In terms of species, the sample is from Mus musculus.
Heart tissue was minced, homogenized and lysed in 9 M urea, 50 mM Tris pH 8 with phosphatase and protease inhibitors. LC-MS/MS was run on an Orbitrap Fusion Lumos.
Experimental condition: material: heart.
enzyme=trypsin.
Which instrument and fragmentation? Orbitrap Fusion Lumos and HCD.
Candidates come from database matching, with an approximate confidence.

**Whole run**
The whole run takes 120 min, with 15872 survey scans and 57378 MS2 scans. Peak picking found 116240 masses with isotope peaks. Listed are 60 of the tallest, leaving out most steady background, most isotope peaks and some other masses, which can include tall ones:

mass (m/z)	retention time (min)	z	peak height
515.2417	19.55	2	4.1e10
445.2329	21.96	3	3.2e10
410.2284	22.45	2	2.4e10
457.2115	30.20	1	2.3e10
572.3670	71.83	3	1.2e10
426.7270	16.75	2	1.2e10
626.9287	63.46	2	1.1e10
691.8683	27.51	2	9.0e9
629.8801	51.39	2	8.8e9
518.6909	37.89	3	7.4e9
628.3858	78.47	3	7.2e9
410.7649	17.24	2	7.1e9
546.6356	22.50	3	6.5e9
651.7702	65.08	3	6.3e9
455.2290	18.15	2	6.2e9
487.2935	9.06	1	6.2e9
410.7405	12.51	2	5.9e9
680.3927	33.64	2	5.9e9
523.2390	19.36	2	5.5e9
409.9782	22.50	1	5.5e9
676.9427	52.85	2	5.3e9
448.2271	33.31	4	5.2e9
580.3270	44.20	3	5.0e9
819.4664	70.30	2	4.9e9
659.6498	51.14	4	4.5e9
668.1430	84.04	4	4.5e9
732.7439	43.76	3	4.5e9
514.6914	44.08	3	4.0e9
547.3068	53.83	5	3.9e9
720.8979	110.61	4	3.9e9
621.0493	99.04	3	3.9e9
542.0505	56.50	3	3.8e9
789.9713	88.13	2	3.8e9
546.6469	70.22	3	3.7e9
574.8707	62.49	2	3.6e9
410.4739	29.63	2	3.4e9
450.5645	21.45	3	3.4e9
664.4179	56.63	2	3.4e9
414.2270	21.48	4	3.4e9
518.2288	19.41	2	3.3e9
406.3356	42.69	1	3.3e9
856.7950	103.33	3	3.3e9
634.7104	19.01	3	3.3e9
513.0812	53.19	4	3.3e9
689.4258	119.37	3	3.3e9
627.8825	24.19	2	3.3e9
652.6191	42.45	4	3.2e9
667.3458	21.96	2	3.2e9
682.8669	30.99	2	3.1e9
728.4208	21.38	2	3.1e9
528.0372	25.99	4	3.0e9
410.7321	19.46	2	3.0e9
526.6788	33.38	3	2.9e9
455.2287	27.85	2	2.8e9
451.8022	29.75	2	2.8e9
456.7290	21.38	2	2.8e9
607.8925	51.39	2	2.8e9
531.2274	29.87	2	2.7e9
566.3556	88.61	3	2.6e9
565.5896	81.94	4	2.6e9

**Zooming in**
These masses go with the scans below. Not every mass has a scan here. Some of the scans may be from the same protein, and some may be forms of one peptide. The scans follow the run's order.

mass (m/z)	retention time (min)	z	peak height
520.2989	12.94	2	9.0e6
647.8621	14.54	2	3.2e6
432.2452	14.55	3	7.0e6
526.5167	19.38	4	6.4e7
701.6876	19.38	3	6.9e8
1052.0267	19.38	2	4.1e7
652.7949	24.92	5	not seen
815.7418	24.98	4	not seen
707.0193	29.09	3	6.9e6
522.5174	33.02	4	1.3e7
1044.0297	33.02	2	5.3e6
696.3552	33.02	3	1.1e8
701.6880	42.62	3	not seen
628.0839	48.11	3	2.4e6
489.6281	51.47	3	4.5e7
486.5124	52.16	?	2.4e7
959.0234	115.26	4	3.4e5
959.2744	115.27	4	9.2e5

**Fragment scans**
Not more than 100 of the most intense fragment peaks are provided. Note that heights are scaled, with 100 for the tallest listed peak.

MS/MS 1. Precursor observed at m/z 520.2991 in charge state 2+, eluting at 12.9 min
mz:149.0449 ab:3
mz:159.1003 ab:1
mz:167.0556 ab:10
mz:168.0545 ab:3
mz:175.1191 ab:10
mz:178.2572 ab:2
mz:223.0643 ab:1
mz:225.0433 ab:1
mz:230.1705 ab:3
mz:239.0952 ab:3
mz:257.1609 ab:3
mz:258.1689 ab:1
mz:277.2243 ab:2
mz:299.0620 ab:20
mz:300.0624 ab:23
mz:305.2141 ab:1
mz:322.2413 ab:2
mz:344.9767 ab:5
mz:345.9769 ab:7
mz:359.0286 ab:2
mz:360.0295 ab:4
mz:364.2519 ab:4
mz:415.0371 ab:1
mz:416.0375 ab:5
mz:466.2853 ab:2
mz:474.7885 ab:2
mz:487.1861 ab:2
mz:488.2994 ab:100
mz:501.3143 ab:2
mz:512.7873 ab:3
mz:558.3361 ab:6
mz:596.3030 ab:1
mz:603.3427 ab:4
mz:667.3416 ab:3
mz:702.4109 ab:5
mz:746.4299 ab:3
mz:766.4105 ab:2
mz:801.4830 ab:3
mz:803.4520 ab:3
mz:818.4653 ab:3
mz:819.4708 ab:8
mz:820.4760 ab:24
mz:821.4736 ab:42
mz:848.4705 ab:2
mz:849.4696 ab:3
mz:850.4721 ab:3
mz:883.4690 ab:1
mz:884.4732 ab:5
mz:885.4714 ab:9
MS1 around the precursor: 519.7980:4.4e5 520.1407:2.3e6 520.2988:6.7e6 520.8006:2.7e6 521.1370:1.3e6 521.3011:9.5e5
Peak assignments: y1 +R = 175.1191 | y5 = 501.3143 | b3 +[+304.2071]-SM[+15.9949]G = 596.3030 | b4 +A = 667.3416 | b5 +V = 766.4105 | y2-NH3 = 257.1609 | b4-CH4SO = 603.3427 | b5-CH4SO = 702.4109 | b6-CH4SO = 801.4830 | a1 = 364.2519 | precursor-CH4SO++ = 488.2994 | tag ion = 305.2141
Suggested sequence: [+304.2071]-SM[+15.9949]GAVVR - 0.90
From: NAD(P) transhydrogenase, mitochondrial (Nnt, Q61941)

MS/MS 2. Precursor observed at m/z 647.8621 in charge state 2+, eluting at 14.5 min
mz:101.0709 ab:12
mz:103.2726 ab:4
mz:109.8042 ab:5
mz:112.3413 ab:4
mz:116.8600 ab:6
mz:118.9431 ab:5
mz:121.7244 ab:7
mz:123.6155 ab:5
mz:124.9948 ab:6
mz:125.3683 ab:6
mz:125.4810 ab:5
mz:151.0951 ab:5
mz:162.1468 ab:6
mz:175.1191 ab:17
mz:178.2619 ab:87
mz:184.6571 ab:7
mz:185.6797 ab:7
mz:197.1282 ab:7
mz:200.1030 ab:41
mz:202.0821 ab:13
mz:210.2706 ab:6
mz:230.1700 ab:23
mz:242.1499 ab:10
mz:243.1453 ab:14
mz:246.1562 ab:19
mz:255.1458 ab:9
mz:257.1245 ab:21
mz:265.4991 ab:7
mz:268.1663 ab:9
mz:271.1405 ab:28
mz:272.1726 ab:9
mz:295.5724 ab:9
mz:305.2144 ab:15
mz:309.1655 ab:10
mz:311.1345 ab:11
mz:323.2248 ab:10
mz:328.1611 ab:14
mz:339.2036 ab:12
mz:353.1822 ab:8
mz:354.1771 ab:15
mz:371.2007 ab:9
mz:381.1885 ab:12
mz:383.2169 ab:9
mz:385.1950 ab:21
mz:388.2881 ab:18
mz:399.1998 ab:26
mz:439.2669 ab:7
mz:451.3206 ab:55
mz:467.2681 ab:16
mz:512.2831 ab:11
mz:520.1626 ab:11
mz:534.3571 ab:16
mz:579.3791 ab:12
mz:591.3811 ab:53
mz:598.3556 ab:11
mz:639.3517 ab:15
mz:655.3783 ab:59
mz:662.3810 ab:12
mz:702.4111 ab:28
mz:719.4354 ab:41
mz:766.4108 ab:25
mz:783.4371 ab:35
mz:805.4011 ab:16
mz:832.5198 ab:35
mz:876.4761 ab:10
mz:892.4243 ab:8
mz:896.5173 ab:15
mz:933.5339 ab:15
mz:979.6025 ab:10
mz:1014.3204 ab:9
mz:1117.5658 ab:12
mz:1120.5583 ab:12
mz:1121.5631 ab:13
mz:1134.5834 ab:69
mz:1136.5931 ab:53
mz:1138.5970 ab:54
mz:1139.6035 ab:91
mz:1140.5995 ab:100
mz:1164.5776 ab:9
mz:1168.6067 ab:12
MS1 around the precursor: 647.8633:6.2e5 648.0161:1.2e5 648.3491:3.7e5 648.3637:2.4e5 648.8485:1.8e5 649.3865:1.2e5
Peak assignments: y1 +K[+304.2071] = 451.3206 | y2 +M[+15.9949] = 598.3556 | y3 +G = 655.3783 | y4 +Q = 783.4371 | y5 +I = 896.5173 | b3 +AAG = 200.1030 | b4 +A = 271.1405 | b5 +Q = 399.1998 | b6 +I = 512.2831 | y2-CH4SO = 534.3571 | y3-CH4SO = 591.3811 | y4-CH4SO = 719.4354 | y4-NH3 = 766.4108 | y5-CH4SO = 832.5198 | b5-H2O = 381.1885 | a4 = 243.1453 | precursor-NH3++ = 639.3517 | int GAQ = 257.1245 | int AGAQ = 328.1611 | Imm-Q = 101.0709 | tag ion = 305.2144
Suggested sequence: AAGAQIQGM[+15.9949]K[+304.2071] - 0.99
From: NAD(P) transhydrogenase, mitochondrial (Nnt, Q61941)

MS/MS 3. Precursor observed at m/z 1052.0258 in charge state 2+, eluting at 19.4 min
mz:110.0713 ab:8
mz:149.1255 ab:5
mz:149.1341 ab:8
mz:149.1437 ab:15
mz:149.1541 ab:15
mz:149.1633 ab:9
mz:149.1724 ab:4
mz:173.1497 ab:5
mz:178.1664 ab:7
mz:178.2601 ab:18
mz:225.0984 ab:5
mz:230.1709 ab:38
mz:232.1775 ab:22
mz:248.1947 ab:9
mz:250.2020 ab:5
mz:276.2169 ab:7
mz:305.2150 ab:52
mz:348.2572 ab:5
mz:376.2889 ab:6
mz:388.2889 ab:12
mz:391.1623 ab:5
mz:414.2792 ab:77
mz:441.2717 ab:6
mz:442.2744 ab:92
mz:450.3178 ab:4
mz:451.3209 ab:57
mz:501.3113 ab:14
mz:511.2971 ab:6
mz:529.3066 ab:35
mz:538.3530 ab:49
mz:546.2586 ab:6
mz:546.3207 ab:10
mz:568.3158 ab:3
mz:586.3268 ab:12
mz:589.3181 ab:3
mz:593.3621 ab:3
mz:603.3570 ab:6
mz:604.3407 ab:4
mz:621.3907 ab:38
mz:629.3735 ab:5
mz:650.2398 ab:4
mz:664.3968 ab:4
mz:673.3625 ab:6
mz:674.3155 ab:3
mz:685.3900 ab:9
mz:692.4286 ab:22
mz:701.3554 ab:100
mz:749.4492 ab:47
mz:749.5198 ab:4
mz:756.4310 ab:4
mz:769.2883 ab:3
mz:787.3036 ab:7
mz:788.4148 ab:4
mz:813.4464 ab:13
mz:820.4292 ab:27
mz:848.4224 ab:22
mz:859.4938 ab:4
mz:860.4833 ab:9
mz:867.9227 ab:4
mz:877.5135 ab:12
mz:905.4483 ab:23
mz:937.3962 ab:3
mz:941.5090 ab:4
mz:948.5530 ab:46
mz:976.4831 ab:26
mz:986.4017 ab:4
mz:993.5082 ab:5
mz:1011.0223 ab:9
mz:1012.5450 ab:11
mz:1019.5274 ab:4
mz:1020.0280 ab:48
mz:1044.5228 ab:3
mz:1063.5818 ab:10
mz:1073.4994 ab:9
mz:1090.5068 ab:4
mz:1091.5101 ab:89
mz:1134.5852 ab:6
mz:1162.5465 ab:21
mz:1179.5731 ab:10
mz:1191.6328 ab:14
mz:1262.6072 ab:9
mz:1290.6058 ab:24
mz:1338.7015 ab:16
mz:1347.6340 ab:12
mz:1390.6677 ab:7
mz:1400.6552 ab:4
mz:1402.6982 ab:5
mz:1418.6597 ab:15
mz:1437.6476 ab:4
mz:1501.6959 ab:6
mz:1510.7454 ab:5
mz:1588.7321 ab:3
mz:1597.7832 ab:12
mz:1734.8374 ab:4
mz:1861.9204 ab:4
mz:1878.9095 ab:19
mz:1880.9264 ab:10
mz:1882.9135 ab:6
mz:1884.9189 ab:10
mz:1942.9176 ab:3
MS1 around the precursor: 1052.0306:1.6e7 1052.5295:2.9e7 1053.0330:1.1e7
Peak assignments: y1 +K[+304.2071] = 451.3209 | y2 +S = 538.3530 | y3 +M[+15.9949] = 685.3900 | y4 +A = 756.4310 | y5 +G = 813.4464 | y6 +Q = 941.5090 | y7 +A = 1012.5450 | y11 = 1402.6982 | b1 +[+304.2071]-H = 442.2744 | b2 +S = 529.3066 | b3 +G = 586.3268 | b4 +D = 701.3554 | b5 +F = 848.4224 | b6 +G = 905.4483 | b7 +A = 976.4831 | b8 +D = 1091.5101 | b8++ = 546.2586 | b9 +A = 1162.5465 | b10 +Q = 1290.6058 | b11 +G = 1347.6340 | b11++ = 674.3155 | b12 +A = 1418.6597 | y3-CH4SO = 621.3907 | y4-CH4SO = 692.4286 | y5-CH4SO = 749.4492 | y6-CH4SO = 877.5135 | y10-CH4SO = 1191.6328 | y11-CH4SO = 1338.7015 | y13-CH4SO = 1510.7454 | y14-CH4SO = 1597.7832 | b2-H2O = 511.2971 | b3-H2O = 568.3158 | b8-H2O = 1073.4994 | b12-H2O = 1400.6552 | b13-CH4SO = 1501.6959 | b14-CH4SO = 1588.7321 | a1 = 414.2792 | a2 = 501.3113 | a4 = 673.3625 | a5 = 820.4292 | a10 = 1262.6072 | a12 = 1390.6677 | precursor-CH4SO++ = 1020.0280 | int DFGA = 391.1623 | Imm-H = 110.0713 | tag ion = 305.2150
Suggested sequence: [+304.2071]-HSGDFGADAQGAM[+15.9949]SK[+304.2071] - 0.99
From: Myoglobin (Mb, P04247)

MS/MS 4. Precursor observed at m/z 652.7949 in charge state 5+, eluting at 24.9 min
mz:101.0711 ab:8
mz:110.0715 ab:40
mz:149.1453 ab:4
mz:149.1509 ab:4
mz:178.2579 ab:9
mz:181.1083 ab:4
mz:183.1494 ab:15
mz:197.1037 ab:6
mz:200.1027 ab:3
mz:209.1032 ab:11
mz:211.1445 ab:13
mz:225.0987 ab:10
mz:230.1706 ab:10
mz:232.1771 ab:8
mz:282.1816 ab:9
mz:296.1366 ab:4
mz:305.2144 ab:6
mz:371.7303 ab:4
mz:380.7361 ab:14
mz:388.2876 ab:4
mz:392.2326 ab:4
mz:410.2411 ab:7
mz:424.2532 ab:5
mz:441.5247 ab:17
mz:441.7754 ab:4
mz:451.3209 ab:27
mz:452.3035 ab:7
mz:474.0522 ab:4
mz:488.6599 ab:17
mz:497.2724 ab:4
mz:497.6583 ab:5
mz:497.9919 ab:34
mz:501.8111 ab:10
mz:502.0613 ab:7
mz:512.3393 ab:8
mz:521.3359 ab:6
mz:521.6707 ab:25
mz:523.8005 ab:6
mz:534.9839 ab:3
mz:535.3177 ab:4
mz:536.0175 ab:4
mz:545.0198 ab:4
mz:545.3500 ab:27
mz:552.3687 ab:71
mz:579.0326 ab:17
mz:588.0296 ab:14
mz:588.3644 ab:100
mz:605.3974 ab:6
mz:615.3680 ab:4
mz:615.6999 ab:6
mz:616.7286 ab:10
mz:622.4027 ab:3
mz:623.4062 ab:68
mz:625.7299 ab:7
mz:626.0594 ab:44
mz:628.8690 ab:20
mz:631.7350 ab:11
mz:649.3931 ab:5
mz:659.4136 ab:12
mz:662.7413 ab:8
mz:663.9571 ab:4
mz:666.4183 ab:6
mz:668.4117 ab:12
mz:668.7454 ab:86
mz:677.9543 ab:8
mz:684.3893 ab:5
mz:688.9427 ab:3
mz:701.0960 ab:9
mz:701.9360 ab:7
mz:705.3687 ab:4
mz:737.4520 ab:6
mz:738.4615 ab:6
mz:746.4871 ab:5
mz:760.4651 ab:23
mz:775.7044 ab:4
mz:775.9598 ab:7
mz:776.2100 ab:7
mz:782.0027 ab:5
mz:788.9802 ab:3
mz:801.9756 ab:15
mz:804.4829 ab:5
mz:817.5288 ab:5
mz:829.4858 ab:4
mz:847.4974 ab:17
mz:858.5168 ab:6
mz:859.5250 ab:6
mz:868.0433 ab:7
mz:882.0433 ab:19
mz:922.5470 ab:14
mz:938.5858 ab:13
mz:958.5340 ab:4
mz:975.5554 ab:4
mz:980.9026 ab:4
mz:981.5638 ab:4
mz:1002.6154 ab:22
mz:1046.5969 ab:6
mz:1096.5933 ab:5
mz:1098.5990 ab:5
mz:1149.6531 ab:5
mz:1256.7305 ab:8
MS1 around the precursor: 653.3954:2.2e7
Peak assignments: y1 +K[+304.2071] = 451.3209 | y2 +T = 552.3687 | y3 +A = 623.4062 | y4 +H = 760.4651 | y4++ = 380.7361 | y5 +S = 847.4974 | y5++ = 424.2532 | y6 +Q = 975.5554 | y7 +A = 1046.5969 | y7++ = 523.8005 | y9 +PL = 1256.7305 | y9++ = 628.8690 | b4++ = 677.9543 | b4+++ = 452.3035 | b5++ +H = 746.4871 | b5+++ = 497.9919 | b6++ +A = 782.0027 | b6+++ = 521.6707 | b7++ +A = 817.5288 | b7+++ = 545.3500 | b8++ +E = 882.0433 | b8+++ = 588.3644 | b9++ +I = 938.5858 | b9+++ = 626.0594 | b10++ +Q = 1002.6154 | b10+++ = 668.7454 | b11+++ +P = 701.0960 | y3-H2O = 605.3974 | y4-H2O++ = 371.7303 | y5-H2O = 829.4858 | y6-NH3 = 958.5340 | y10-NH3++ = 684.3893 | precursor-NH3^5 = 649.3931 | int HA-CO = 181.1083 | int PL-CO = 183.1494 | int SH-CO = 197.1037 | int AQ = 200.1027 | int HA = 209.1032 | int PL = 211.1445 | int SH = 225.0987 | int PLA = 282.1816 | int SHA = 296.1366 | int QPLA = 410.2411 | int PLAQS = 497.2724 | Imm-Q = 101.0711 | Imm-H = 110.0715 | tag ion = 305.2144
Suggested sequence: [+304.2071]-K[+304.2071]K[+304.2071]GQHAAEIQPLAQSHATK[+304.2071] - 0.99
From: Myoglobin (Mb, P04247)

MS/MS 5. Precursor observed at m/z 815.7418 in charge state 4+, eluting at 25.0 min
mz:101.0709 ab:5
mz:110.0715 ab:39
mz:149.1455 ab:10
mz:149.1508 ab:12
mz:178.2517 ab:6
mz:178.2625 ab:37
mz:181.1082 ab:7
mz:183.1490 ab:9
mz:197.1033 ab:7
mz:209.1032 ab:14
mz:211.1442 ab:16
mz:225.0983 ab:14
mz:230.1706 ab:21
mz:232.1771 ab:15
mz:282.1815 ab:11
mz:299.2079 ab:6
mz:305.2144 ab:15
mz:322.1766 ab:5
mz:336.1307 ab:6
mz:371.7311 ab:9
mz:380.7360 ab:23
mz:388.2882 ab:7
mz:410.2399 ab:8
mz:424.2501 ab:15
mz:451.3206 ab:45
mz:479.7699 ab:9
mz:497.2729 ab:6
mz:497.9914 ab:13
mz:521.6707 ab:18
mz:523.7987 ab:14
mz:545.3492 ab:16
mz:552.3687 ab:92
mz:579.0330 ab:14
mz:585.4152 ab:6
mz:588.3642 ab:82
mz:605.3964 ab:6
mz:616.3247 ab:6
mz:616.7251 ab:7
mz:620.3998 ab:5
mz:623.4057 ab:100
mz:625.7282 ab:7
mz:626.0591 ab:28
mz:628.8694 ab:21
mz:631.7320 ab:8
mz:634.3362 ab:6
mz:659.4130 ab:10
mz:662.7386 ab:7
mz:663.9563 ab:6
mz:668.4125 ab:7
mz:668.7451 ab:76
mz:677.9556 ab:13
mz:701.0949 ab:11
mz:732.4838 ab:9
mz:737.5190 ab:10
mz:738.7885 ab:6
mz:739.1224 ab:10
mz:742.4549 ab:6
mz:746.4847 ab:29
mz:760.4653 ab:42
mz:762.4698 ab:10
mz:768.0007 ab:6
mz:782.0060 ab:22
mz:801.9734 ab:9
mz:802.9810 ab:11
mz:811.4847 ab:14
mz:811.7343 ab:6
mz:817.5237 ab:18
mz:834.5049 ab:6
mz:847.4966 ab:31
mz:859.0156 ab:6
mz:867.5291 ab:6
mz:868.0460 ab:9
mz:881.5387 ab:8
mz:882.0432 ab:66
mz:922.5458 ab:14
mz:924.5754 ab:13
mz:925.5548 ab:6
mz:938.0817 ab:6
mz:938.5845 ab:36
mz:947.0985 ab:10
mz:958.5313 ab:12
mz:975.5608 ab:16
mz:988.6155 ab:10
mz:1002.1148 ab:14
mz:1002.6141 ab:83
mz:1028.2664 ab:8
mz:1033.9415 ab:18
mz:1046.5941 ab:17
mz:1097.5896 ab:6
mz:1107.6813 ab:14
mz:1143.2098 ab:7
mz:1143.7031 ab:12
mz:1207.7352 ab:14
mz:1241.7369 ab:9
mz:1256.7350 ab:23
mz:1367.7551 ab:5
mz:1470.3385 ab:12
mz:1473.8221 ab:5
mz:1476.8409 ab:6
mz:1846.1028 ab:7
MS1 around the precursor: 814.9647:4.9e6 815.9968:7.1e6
Same neutral mass as scan 4, at another charge and at about the same time. Shared peaks include scan 4's y4++, y5, y5++, y6, y7, y7++, y9 and y9++.
Peak assignments: y1 +K[+304.2071] = 451.3206 | y2 +T = 552.3687 | y3 +A = 623.4057 | y4 +H = 760.4653 | y4++ = 380.7360 | y5 +S = 847.4966 | y5++ = 424.2501 | y6 +Q = 975.5608 | y7 +A = 1046.5941 | y7++ = 523.7987 | y9 +PL = 1256.7350 | y9++ = 628.8694 | b1 +[+304.2071]-K[+304.2071] = 737.5190 | b2++ +K[+304.2071] = 585.4152 | b4++ +GQ = 677.9556 | b5++ +H = 746.4847 | b5+++ = 497.9914 | b6++ +A = 782.0060 | b6+++ = 521.6707 | b7++ +A = 817.5237 | b7+++ = 545.3492 | b8++ +E = 882.0432 | b8+++ = 588.3642 | b9++ +I = 938.5845 | b9+++ = 626.0591 | b10++ +Q = 1002.6141 | b10+++ = 668.7451 | b11+++ +P = 701.0949 | b12++ +L = 1107.6813 | b12+++ = 738.7885 | b13++ +A = 1143.2098 | b13+++ = 762.4698 | y3-H2O = 605.3964 | y4-H2O = 742.4549 | y4-H2O++ = 371.7311 | y6-NH3 = 958.5313 | y6-NH3++ = 479.7699 | y10-NH3 = 1367.7551 | b15-H2O++ = 1241.7369 | precursor-NH3++++ = 811.4847 | int HA-CO = 181.1082 | int PL-CO = 183.1490 | int SH-CO = 197.1033 | int HA = 209.1032 | int PL = 211.1442 | int SH = 225.0983 | int PLA = 282.1815 | int QPLA = 410.2399 | int PLAQS = 497.2729 | int PLAQSH = 634.3362 | Imm-Q = 101.0709 | Imm-H = 110.0715 | tag ion = 305.2144 | b12+++ iso1 = 739.1224 | precursor-NH3++++ iso1 = 811.7343 | b13++ iso1 = 1143.7031
Suggested sequence: [+304.2071]-K[+304.2071]K[+304.2071]GQHAAEIQPLAQSHATK[+304.2071] - 0.99
From: Myoglobin (Mb, P04247)

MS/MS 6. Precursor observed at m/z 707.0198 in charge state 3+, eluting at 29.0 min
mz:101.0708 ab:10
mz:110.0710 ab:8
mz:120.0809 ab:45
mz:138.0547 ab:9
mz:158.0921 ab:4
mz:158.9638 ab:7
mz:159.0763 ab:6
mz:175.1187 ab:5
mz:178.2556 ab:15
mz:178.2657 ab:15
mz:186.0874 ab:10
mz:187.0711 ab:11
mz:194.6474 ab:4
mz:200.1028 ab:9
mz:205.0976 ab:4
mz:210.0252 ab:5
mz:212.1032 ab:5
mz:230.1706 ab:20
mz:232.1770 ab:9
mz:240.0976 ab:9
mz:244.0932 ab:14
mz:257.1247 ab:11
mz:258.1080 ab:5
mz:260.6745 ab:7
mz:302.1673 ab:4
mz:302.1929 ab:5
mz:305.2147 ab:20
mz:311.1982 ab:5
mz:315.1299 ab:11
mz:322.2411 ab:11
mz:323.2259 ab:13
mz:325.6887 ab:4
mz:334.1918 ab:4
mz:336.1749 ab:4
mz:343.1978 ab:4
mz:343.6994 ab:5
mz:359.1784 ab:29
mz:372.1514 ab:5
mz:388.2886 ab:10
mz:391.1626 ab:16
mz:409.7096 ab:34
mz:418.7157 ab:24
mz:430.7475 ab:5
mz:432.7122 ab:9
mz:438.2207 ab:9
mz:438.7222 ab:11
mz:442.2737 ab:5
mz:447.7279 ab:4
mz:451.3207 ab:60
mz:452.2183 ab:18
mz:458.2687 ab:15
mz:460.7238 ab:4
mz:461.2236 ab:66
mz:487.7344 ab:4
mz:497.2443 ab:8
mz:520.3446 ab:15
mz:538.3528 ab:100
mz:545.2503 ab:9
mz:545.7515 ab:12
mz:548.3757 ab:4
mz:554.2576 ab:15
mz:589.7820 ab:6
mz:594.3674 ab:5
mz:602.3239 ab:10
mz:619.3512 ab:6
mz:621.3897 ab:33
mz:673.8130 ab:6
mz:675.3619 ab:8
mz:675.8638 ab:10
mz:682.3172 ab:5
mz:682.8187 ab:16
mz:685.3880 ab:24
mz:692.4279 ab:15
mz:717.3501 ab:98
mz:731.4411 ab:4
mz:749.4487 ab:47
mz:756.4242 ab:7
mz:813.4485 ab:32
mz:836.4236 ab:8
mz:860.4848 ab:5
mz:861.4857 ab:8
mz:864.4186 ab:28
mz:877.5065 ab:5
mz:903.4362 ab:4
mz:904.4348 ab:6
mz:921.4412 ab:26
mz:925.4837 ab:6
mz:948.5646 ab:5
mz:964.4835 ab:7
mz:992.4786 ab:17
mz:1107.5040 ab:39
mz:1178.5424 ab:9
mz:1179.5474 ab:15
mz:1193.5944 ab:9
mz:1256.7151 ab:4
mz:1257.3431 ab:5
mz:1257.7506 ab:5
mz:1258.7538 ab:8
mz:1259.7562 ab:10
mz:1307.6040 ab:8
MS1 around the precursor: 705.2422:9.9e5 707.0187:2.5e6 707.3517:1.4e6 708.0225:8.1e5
Compared with scan 3, this peptide measures about 16.00 Da heavier. Shared peaks include scan 3's y1, y2, y3, y4 and y5. Moved by the same mass: scan 3's b1 to 458.2687, b3 to 602.3239, b4 to 717.3501, b5 to 864.4186, b6 to 921.4412.
Peak assignments: y1 +K[+304.2071] = 451.3207 | y2 +S = 538.3528 | y3 +M[+15.9949] = 685.3880 | y3++ = 343.1978 | y4 +A = 756.4242 | y5 +G = 813.4485 | b1 +[+304.2071]-H[+15.9949] = 458.2687 | b3 +SG = 602.3239 | b4 +D = 717.3501 | b4++ = 359.1784 | b5 +F = 864.4186 | b5++ = 432.7122 | b6 +G = 921.4412 | b6++ = 461.2236 | b7 +A = 992.4786 | b8 +D = 1107.5040 | b8++ = 554.2576 | b9 +A = 1178.5424 | b11++ +QG = 682.3172 | y2-H2O = 520.3446 | y2-H2O++ = 260.6745 | y3-CH4SO = 621.3897 | y3-CH4SO++ = 311.1982 | y3-H2O++ = 334.1918 | y4-CH4SO = 692.4279 | y5-CH4SO = 749.4487 | y6-CH4SO = 877.5065 | b6-H2O = 903.4362 | b6-H2O++ = 452.2183 | b7-H2O++ = 487.7344 | b8-H2O++ = 545.2503 | a5 = 836.4236 | a7 = 964.4835 | int QG-CO = 158.0921 | int AD-CO = 159.0763 | int QG = 186.0874 | int AD = 187.0711 | int AQ = 200.1028 | int FG = 205.0976 | int GAD = 244.0932 | int AQG = 257.1247 | int ADA = 258.1080 | int DAQ = 315.1299 | int DAQG = 372.1514 | int DFGA = 391.1626 | Imm-Q = 101.0708 | Imm-H = 110.0710 | Imm-F = 120.0809 | tag ion = 305.2147 | b8-H2O++ iso1 = 545.7515
Suggested sequence: [+304.2071]-H[+15.9949]SGDFGADAQGAM[+15.9949]SK[+304.2071] - 0.75
From: Myoglobin (Mb, P04247), if the peptide is right

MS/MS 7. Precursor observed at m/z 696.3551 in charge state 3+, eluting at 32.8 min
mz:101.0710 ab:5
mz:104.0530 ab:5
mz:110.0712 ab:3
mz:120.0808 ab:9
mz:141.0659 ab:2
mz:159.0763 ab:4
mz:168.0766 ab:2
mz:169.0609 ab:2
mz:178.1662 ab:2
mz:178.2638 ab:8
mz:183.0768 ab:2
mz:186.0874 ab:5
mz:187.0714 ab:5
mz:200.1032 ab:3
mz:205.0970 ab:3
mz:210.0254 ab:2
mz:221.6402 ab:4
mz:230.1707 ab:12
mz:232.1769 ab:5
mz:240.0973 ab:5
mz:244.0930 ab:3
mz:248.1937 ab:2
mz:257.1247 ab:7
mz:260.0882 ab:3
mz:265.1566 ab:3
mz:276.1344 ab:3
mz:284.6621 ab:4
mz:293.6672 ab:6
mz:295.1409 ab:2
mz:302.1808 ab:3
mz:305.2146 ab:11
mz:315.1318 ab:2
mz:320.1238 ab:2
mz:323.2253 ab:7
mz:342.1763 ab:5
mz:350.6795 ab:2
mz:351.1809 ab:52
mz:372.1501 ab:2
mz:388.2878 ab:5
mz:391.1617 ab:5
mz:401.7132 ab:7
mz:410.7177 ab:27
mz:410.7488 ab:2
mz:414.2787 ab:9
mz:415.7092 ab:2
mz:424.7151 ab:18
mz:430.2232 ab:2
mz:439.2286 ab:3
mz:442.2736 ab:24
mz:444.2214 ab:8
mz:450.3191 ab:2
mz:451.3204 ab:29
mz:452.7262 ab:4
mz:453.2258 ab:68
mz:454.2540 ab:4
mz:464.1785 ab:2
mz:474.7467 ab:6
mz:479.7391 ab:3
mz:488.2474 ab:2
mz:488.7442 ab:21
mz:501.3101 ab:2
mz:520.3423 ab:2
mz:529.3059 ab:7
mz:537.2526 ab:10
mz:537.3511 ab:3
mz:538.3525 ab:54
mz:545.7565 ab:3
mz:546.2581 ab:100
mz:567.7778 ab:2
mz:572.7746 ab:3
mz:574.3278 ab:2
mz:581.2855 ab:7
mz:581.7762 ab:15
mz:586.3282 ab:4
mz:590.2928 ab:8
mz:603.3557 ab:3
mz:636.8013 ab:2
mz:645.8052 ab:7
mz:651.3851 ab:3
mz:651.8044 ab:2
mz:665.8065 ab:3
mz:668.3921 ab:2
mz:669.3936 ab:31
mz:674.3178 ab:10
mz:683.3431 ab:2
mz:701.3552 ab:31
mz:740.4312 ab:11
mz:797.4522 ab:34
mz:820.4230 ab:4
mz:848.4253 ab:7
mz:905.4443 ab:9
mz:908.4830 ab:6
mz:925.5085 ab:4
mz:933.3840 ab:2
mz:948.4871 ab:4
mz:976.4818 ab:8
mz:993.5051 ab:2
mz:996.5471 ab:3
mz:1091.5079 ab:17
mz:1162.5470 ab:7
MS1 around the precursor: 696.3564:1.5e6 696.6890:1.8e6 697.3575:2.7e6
Against scan 3, this peptide measures about 15.99 Da lighter. Recurring here: scan 3's b6, b7, b8, b8++, b9, b11++, y1 and y2. Moved by the same mass: scan 3's y3 to 669.3936, y4 to 740.4312, y5 to 797.4522, y6 to 925.5085, y7 to 996.5471.
Peak assignments: y1 +K[+304.2071] = 451.3204 | y2 +S = 538.3525 | y3 +M = 669.3936 | y4 +A = 740.4312 | y5 +G = 797.4522 | y6 +Q = 925.5085 | y7 +A = 996.5471 | b1 +[+304.2071]-H = 442.2736 | b1++ = 221.6402 | b2 +S = 529.3059 | b2++ = 265.1566 | b3 +G = 586.3282 | b3++ = 293.6672 | b4 +D = 701.3552 | b4++ = 351.1809 | b5 +F = 848.4253 | b5++ = 424.7151 | b6 +G = 905.4443 | b6++ = 453.2258 | b7 +A = 976.4818 | b7++ = 488.7442 | b8 +D = 1091.5079 | b8++ = 546.2581 | b9 +A = 1162.5470 | b9++ = 581.7762 | b10++ +Q = 645.8052 | b11++ +G = 674.3178 | y2-H2O = 520.3423 | y3-H2O = 651.3851 | y6-NH3 = 908.4830 | y6-H2O++ = 454.2540 | b3-H2O++ = 284.6621 | b4-H2O = 683.3431 | b4-H2O++ = 342.1763 | b5-H2O++ = 415.7092 | b6-H2O++ = 444.2214 | b7-H2O++ = 479.7391 | b8-H2O++ = 537.2526 | b9-H2O++ = 572.7746 | b10-H2O++ = 636.8013 | b11-NH3++ = 665.8065 | a1 = 414.2787 | a2 = 501.3101 | a5 = 820.4230 | a7 = 948.4871 | int AD-CO = 159.0763 | int QG = 186.0874 | int AD = 187.0714 | int AQ = 200.1032 | int FG = 205.0970 | int GAD = 244.0930 | int AQG = 257.1247 | int SGD = 260.0882 | int FGA = 276.1344 | int DAQ = 315.1318 | int GDF = 320.1238 | int DAQG = 372.1501 | int DFGA = 391.1617 | Imm-Q = 101.0710 | Imm-M = 104.0530 | Imm-H = 110.0712 | Imm-F = 120.0808 | tag ion = 305.2146
Suggested sequence: [+304.2071]-HSGDFGADAQGAMSK[+304.2071] - 0.99
From: Myoglobin (Mb, P04247)

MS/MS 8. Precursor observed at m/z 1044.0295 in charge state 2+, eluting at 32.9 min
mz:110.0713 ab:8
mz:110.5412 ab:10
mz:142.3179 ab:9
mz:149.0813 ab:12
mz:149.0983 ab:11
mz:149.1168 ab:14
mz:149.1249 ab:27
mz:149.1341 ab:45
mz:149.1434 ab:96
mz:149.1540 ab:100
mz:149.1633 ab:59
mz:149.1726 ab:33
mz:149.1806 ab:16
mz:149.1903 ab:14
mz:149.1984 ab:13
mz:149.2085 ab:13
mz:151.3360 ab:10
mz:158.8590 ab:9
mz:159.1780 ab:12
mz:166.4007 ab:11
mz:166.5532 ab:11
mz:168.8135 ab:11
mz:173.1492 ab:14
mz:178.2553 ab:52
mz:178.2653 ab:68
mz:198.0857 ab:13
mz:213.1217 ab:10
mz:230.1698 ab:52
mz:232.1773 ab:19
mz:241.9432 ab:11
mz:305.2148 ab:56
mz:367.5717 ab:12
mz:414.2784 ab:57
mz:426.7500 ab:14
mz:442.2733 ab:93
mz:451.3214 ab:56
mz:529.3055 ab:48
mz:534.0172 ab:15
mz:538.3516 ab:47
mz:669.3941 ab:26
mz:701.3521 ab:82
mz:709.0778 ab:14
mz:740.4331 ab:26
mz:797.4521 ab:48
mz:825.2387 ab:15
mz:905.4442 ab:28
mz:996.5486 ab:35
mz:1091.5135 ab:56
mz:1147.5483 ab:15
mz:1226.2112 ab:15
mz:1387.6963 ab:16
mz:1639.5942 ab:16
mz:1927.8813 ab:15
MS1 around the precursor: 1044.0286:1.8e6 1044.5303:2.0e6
Same neutral mass as scan 7, at another charge and at about the same time. Shared peaks include scan 7's b6, b8, y1, y2, y3, y4, y5 and y7.
Peak assignments: y1 +K[+304.2071] = 451.3214 | y2 +S = 538.3516 | y3 +M = 669.3941 | y4 +A = 740.4331 | y5 +G = 797.4521 | y7 +AQ = 996.5486 | b1 +[+304.2071]-H = 442.2733 | b2 +S = 529.3055 | b4 +GD = 701.3521 | b6 +FG = 905.4442 | b8 +AD = 1091.5135 | a1 = 414.2784 | Imm-H = 110.0713 | tag ion = 305.2148
Suggested sequence: [+304.2071]-HSGDFGADAQGAMSK[+304.2071] - 0.99
From: Myoglobin (Mb, P04247)

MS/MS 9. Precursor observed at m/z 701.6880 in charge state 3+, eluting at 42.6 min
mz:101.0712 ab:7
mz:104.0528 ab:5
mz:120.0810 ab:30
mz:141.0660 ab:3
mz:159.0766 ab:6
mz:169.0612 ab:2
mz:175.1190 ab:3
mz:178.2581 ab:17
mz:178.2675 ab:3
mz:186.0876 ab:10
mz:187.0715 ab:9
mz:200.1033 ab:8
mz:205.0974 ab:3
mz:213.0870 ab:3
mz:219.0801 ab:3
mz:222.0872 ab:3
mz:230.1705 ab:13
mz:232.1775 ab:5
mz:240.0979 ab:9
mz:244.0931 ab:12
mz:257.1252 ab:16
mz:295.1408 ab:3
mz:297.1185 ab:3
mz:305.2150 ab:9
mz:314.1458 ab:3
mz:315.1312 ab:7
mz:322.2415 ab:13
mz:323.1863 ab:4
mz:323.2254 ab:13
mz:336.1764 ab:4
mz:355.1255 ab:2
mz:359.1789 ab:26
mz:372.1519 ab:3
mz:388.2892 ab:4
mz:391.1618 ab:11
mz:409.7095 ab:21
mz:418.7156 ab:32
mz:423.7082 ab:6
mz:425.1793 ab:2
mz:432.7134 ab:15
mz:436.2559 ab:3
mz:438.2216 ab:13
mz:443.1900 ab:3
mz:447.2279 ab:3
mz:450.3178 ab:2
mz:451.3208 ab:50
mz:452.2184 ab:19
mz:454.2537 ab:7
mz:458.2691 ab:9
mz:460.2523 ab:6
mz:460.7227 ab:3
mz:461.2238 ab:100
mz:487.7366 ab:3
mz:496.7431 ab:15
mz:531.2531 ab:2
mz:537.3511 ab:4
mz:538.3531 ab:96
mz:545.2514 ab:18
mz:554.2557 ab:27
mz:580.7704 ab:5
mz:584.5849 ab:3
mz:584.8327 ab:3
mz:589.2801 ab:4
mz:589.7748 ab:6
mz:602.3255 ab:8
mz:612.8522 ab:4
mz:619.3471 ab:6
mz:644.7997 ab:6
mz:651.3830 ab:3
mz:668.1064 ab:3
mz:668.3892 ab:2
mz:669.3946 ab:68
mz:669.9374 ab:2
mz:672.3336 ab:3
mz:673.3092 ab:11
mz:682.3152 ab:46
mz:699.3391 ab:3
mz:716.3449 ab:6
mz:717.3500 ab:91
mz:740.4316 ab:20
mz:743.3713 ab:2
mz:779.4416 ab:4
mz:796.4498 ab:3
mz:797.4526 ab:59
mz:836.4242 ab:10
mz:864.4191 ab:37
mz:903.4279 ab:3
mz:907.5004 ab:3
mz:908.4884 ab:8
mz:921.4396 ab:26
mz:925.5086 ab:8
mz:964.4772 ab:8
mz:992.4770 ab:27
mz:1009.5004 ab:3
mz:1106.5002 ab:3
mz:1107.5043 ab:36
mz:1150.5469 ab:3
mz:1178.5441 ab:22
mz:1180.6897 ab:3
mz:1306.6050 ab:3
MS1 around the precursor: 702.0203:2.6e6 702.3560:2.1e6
Compared with scan 8, the neutral mass is about 16.00 Da heavier. Recurring here: scan 8's y1, y2, y3, y4 and y5. Moved by the same mass: that scan's b1 to 458.2691, b4 to 717.3500, b6 to 921.4396, b8 to 1107.5043.
Peak assignments: y1 +K[+304.2071] = 451.3208 | y2 +S = 538.3531 | y3 +M = 669.3946 | y4 +A = 740.4316 | y5 +G = 797.4526 | y6 +Q = 925.5086 | b1 +[+304.2071]-H[+15.9949] = 458.2691 | b3 +SG = 602.3255 | b4 +D = 717.3500 | b4++ = 359.1789 | b5 +F = 864.4191 | b5++ = 432.7134 | b6 +G = 921.4396 | b6++ = 461.2238 | b7 +A = 992.4770 | b7++ = 496.7431 | b8 +D = 1107.5043 | b8++ = 554.2557 | b9 +A = 1178.5441 | b9++ = 589.7748 | b10 +Q = 1306.6050 | b11++ +G = 682.3152 | y3-H2O = 651.3830 | y5-H2O = 779.4416 | y6-H2O = 907.5004 | y6-NH3 = 908.4884 | y6-H2O++ = 454.2537 | b4-H2O = 699.3391 | b5-H2O++ = 423.7082 | b6-H2O = 903.4279 | b6-H2O++ = 452.2184 | b7-H2O++ = 487.7366 | b8-H2O++ = 545.2514 | b9-H2O++ = 580.7704 | b10-H2O++ = 644.7997 | b11-H2O++ = 673.3092 | a5 = 836.4242 | a7 = 964.4772 | a9 = 1150.5469 | int AD-CO = 159.0766 | int QG = 186.0876 | int AD = 187.0715 | int AQ = 200.1033 | int FG = 205.0974 | int MS = 219.0801 | int GAD = 244.0931 | int AQG = 257.1252 | int DAQ = 315.1312 | int DAQG = 372.1519 | int DFGA = 391.1618 | Imm-Q = 101.0712 | Imm-M = 104.0528 | Imm-F = 120.0810 | tag ion = 305.2150
Suggested sequence: [+304.2071]-H[+15.9949]SGDFGADAQGAMSK[+304.2071] - 0.90
From: Myoglobin (Mb, P04247)

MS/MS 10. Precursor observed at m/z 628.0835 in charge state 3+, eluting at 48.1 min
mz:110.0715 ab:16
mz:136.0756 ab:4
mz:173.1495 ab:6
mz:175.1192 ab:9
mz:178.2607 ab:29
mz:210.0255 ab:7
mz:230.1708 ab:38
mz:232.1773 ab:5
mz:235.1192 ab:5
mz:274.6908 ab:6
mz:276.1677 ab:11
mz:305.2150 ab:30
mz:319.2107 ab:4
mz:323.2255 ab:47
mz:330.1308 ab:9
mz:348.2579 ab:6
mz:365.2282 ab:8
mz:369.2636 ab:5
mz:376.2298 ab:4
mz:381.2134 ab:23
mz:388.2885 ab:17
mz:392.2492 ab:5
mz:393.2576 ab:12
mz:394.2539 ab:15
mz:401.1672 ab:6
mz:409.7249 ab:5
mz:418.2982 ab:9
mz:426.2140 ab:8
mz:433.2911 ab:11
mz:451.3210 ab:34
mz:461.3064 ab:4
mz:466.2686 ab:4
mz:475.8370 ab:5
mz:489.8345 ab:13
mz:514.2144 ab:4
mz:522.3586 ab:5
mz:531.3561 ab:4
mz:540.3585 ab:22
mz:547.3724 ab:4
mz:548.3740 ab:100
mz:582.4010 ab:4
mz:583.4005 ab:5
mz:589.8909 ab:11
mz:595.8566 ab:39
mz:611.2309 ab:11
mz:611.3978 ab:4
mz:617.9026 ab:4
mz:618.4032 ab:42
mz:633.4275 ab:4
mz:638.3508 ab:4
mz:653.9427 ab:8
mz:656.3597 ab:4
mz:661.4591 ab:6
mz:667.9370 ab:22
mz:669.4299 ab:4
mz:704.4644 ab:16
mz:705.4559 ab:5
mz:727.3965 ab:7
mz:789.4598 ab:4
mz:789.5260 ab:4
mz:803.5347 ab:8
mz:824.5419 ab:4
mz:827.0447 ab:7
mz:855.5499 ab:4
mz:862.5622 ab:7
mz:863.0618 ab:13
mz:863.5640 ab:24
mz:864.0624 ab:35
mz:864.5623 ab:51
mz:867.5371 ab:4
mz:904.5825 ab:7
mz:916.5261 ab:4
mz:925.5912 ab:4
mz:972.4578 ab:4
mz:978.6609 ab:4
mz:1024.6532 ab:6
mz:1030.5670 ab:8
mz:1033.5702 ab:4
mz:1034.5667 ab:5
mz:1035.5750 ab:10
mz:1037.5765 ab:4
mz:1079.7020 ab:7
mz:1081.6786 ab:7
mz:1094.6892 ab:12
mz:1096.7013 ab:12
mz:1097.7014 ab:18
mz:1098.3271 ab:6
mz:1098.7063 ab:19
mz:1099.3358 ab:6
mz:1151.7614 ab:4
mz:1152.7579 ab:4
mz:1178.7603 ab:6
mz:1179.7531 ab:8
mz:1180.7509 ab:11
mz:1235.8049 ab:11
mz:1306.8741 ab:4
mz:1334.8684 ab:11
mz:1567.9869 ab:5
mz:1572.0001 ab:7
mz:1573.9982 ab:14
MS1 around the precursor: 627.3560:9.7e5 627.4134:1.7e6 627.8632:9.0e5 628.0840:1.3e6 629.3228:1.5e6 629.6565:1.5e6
Peak assignments: y1 +K[+304.2071] = 451.3210 | y2 +P = 548.3740 | y2++ = 274.6908 | y4 +GV = 704.4644 | y5 +V = 803.5347 | y6 +T = 904.5825 | b1++ +[+304.2071]-K[+304.2071] = 369.2636 | b2++ +Q = 433.2911 | b3 +L = 978.6609 | b3++ = 489.8345 | b4 +T = 1079.7020 | b4++ = 540.3585 | b5++ +V = 589.8909 | b6 +G = 1235.8049 | b6++ = 618.4032 | b7 +V = 1334.8684 | b7++ = 667.9370 | a7 = 1306.8741 | tag ion = 305.2150
Suggested sequence: [+304.2071]-K[+304.2071]QLTVGVPK[+304.2071] - 0.99
From: NAD(P) transhydrogenase, mitochondrial (Nnt, Q61941)

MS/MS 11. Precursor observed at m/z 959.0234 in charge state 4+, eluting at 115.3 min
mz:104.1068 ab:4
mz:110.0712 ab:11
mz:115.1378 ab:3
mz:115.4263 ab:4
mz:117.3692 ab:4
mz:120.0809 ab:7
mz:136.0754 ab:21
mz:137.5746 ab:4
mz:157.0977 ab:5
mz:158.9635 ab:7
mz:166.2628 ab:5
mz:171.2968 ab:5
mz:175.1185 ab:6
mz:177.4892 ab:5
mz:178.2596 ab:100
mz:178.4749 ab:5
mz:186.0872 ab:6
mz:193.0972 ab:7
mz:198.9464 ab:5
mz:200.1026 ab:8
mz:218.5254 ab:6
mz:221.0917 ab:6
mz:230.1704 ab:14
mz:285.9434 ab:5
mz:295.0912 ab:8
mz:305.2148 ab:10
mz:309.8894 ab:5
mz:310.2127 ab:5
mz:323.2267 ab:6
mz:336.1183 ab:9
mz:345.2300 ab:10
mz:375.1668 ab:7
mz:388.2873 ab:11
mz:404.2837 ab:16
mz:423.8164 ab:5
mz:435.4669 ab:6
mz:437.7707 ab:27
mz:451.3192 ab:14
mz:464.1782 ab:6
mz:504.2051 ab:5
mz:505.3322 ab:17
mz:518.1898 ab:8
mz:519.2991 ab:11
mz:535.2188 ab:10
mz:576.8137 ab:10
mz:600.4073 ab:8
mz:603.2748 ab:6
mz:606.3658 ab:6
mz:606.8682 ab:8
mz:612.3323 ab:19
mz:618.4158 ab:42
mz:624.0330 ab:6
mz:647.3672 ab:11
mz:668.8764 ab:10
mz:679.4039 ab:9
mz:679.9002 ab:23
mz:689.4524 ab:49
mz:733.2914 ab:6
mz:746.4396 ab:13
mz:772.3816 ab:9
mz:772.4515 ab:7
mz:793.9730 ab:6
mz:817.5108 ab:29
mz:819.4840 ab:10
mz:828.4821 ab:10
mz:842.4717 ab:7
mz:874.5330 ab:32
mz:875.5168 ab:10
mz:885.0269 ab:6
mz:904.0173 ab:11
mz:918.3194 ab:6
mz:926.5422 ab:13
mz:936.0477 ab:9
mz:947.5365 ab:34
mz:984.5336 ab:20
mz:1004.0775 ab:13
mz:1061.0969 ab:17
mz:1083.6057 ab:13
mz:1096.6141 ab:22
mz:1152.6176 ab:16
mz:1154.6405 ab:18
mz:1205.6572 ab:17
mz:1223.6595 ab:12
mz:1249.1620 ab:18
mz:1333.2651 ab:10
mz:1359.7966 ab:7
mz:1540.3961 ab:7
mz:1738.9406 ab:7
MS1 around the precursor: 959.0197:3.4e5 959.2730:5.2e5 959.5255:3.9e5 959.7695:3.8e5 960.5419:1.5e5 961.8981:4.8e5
Peak assignments: y1 +R = 175.1185 | y7 = 772.3816 | y9 +VL = 984.5336 | y10 +V = 1083.6057 | y11 +A = 1154.6405 | y12++ +K[+304.2071] = 793.9730 | y13++ +Y = 875.5168 | y14++ +G = 904.0173 | y15++ +S = 947.5365 | y16++ +I = 1004.0775 | y17++ +N = 1061.0969 | y18++ +A = 1096.6141 | y20++ +SM = 1205.6572 | y21++ +S = 1249.1620 | b1 +[+304.2071]-V = 404.2837 | b2 +T = 505.3322 | b3 +I = 618.4158 | b4 +A = 689.4524 | b5 +Q = 817.5108 | b6 +G = 874.5330 | b8 +YD = 1152.6176 | b9 +A = 1223.6595 | b3-H2O = 600.4073 | int QG = 186.0872 | int GY-CO = 193.0972 | int AQ = 200.1026 | int GY = 221.0917 | int GYD = 336.1183 | int QGYD = 464.1782 | Imm-H = 110.0712 | Imm-F = 120.0809 | Imm-Y = 136.0754 | tag ion = 305.2148
Suggested sequence: [+304.2071]-VTIAQGYDALSSMANISGYK[+304.2071]AVVLAANHFGR - 0.99
From: NAD(P) transhydrogenase, mitochondrial (Nnt, Q61941)

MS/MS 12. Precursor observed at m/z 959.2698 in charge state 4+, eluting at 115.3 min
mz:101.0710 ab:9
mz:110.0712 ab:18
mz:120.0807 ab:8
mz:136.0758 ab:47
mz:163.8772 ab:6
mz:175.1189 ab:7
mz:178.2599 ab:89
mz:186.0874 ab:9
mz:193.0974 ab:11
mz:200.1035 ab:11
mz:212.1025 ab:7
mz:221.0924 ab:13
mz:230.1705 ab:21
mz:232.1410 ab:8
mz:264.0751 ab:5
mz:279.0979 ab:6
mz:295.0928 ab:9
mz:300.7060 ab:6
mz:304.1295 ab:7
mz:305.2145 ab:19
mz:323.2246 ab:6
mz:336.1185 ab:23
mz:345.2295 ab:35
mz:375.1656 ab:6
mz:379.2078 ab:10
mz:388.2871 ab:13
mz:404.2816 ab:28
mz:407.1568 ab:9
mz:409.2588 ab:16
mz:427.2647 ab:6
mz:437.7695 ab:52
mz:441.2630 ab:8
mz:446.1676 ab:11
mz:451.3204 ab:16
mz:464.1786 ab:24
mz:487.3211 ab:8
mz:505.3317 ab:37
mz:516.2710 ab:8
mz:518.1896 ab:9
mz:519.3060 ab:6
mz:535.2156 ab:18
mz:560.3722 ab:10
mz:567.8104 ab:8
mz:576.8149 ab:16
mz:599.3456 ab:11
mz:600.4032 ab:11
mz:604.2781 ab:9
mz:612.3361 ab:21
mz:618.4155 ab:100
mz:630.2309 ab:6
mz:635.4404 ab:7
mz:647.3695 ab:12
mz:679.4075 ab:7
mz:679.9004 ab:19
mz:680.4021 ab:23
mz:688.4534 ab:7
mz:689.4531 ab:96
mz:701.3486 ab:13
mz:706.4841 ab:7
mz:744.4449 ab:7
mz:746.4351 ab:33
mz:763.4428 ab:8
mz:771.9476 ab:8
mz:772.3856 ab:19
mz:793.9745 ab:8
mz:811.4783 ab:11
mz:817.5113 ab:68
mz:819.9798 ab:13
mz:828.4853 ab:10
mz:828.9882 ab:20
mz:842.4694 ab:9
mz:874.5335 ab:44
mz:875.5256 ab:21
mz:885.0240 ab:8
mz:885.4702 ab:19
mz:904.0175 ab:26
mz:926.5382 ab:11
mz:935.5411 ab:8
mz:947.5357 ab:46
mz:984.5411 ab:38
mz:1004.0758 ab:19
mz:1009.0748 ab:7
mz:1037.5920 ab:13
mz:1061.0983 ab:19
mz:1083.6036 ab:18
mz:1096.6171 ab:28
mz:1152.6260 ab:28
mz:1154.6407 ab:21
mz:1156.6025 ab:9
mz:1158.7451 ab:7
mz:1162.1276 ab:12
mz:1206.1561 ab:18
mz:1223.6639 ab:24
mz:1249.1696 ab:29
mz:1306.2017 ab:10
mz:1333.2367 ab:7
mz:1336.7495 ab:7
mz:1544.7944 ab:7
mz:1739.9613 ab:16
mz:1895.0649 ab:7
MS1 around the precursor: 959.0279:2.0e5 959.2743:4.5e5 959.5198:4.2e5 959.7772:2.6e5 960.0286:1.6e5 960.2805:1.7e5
Peak assignments: y1 +R = 175.1189 | y2 +G = 232.1410 | y3 +F = 379.2078 | y4 +H = 516.2710 | y6 +AN = 701.3486 | y7 +A = 772.3856 | y8 +L = 885.4702 | y9 +V = 984.5411 | y10 +V = 1083.6036 | y11 +A = 1154.6407 | y12++ +K[+304.2071] = 793.9745 | y14++ +GY = 904.0175 | y15++ +S = 947.5357 | y16++ +I = 1004.0758 | y17++ +N = 1061.0983 | y18++ +A = 1096.6171 | y19++ +M = 1162.1276 | y21++ +SS = 1249.1696 | b1 +[+304.2071]-V = 404.2816 | b2 +T = 505.3317 | b3 +I = 618.4155 | b4 +A = 689.4531 | b5 +Q = 817.5113 | b6 +G = 874.5335 | b7 +Y = 1037.5920 | b8 +D = 1152.6260 | b9 +A = 1223.6639 | b10 +L = 1336.7495 | b2-H2O = 487.3211 | b3-H2O = 600.4032 | int QG = 186.0874 | int GY-CO = 193.0974 | int AQ = 200.1035 | int GY = 221.0924 | int YD = 279.0979 | int GYD = 336.1185 | int GYDA = 407.1568 | int QGYD = 464.1786 | Imm-Q = 101.0710 | Imm-H = 110.0712 | Imm-F = 120.0807 | Imm-Y = 136.0758 | tag ion = 305.2145
Suggested sequence: [+304.2071]-VTIAQGYDALSSMANISGYK[+304.2071]AVVLAANHFGR with an M+1 precursor - 0.95
From: NAD(P) transhydrogenase, mitochondrial (Nnt, Q61941)

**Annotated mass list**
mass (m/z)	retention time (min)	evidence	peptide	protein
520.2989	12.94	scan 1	[+304.2071]-SM[+15.9949]GAVVR	Nnt
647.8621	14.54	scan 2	AAGAQIQGM[+15.9949]K[+304.2071]	Nnt
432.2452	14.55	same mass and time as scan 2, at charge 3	AAGAQIQGM[+15.9949]K[+304.2071]	Nnt
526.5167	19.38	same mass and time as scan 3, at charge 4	[+304.2071]-HSGDFGADAQGAM[+15.9949]SK[+304.2071]	Mb
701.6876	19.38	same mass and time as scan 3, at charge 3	[+304.2071]-HSGDFGADAQGAM[+15.9949]SK[+304.2071]	Mb
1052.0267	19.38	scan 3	[+304.2071]-HSGDFGADAQGAM[+15.9949]SK[+304.2071]	Mb
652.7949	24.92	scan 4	[+304.2071]-K[+304.2071]K[+304.2071]GQHAAEIQPLAQSHATK[+304.2071]	Mb
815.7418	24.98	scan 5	[+304.2071]-K[+304.2071]K[+304.2071]GQHAAEIQPLAQSHATK[+304.2071]	Mb
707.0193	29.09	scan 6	[+304.2071]-H[+15.9949]SGDFGADAQGAM[+15.9949]SK[+304.2071] (uncertain)	Mb, if the peptide is right
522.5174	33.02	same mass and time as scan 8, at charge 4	[+304.2071]-HSGDFGADAQGAMSK[+304.2071]	Mb
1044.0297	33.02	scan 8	[+304.2071]-HSGDFGADAQGAMSK[+304.2071]	Mb
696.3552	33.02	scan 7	[+304.2071]-HSGDFGADAQGAMSK[+304.2071]	Mb
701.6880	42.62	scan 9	[+304.2071]-H[+15.9949]SGDFGADAQGAMSK[+304.2071]	Mb
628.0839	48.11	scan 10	[+304.2071]-K[+304.2071]QLTVGVPK[+304.2071]	Nnt
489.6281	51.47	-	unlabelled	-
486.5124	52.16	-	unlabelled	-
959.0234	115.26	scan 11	[+304.2071]-VTIAQGYDALSSMANISGYK[+304.2071]AVVLAANHFGR	Nnt
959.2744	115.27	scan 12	[+304.2071]-VTIAQGYDALSSMANISGYK[+304.2071]AVVLAANHFGR with an M+1 precursor	Nnt

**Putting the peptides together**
- Scans 1, 2, 10, 11 and 12: 4 peptides of NAD(P) transhydrogenase, mitochondrial (Nnt, Q61941). These scans cover residues 55-63, 108-117, 183-213 and 248-254 of its 1086 residues.
- Scans 3, 4, 5, 7, 8 and 9: 2 peptides of Myoglobin (Mb, P04247). These scans cover residues 79-97 and 120-134 of its 154 residues. Scan 6 may belong here too.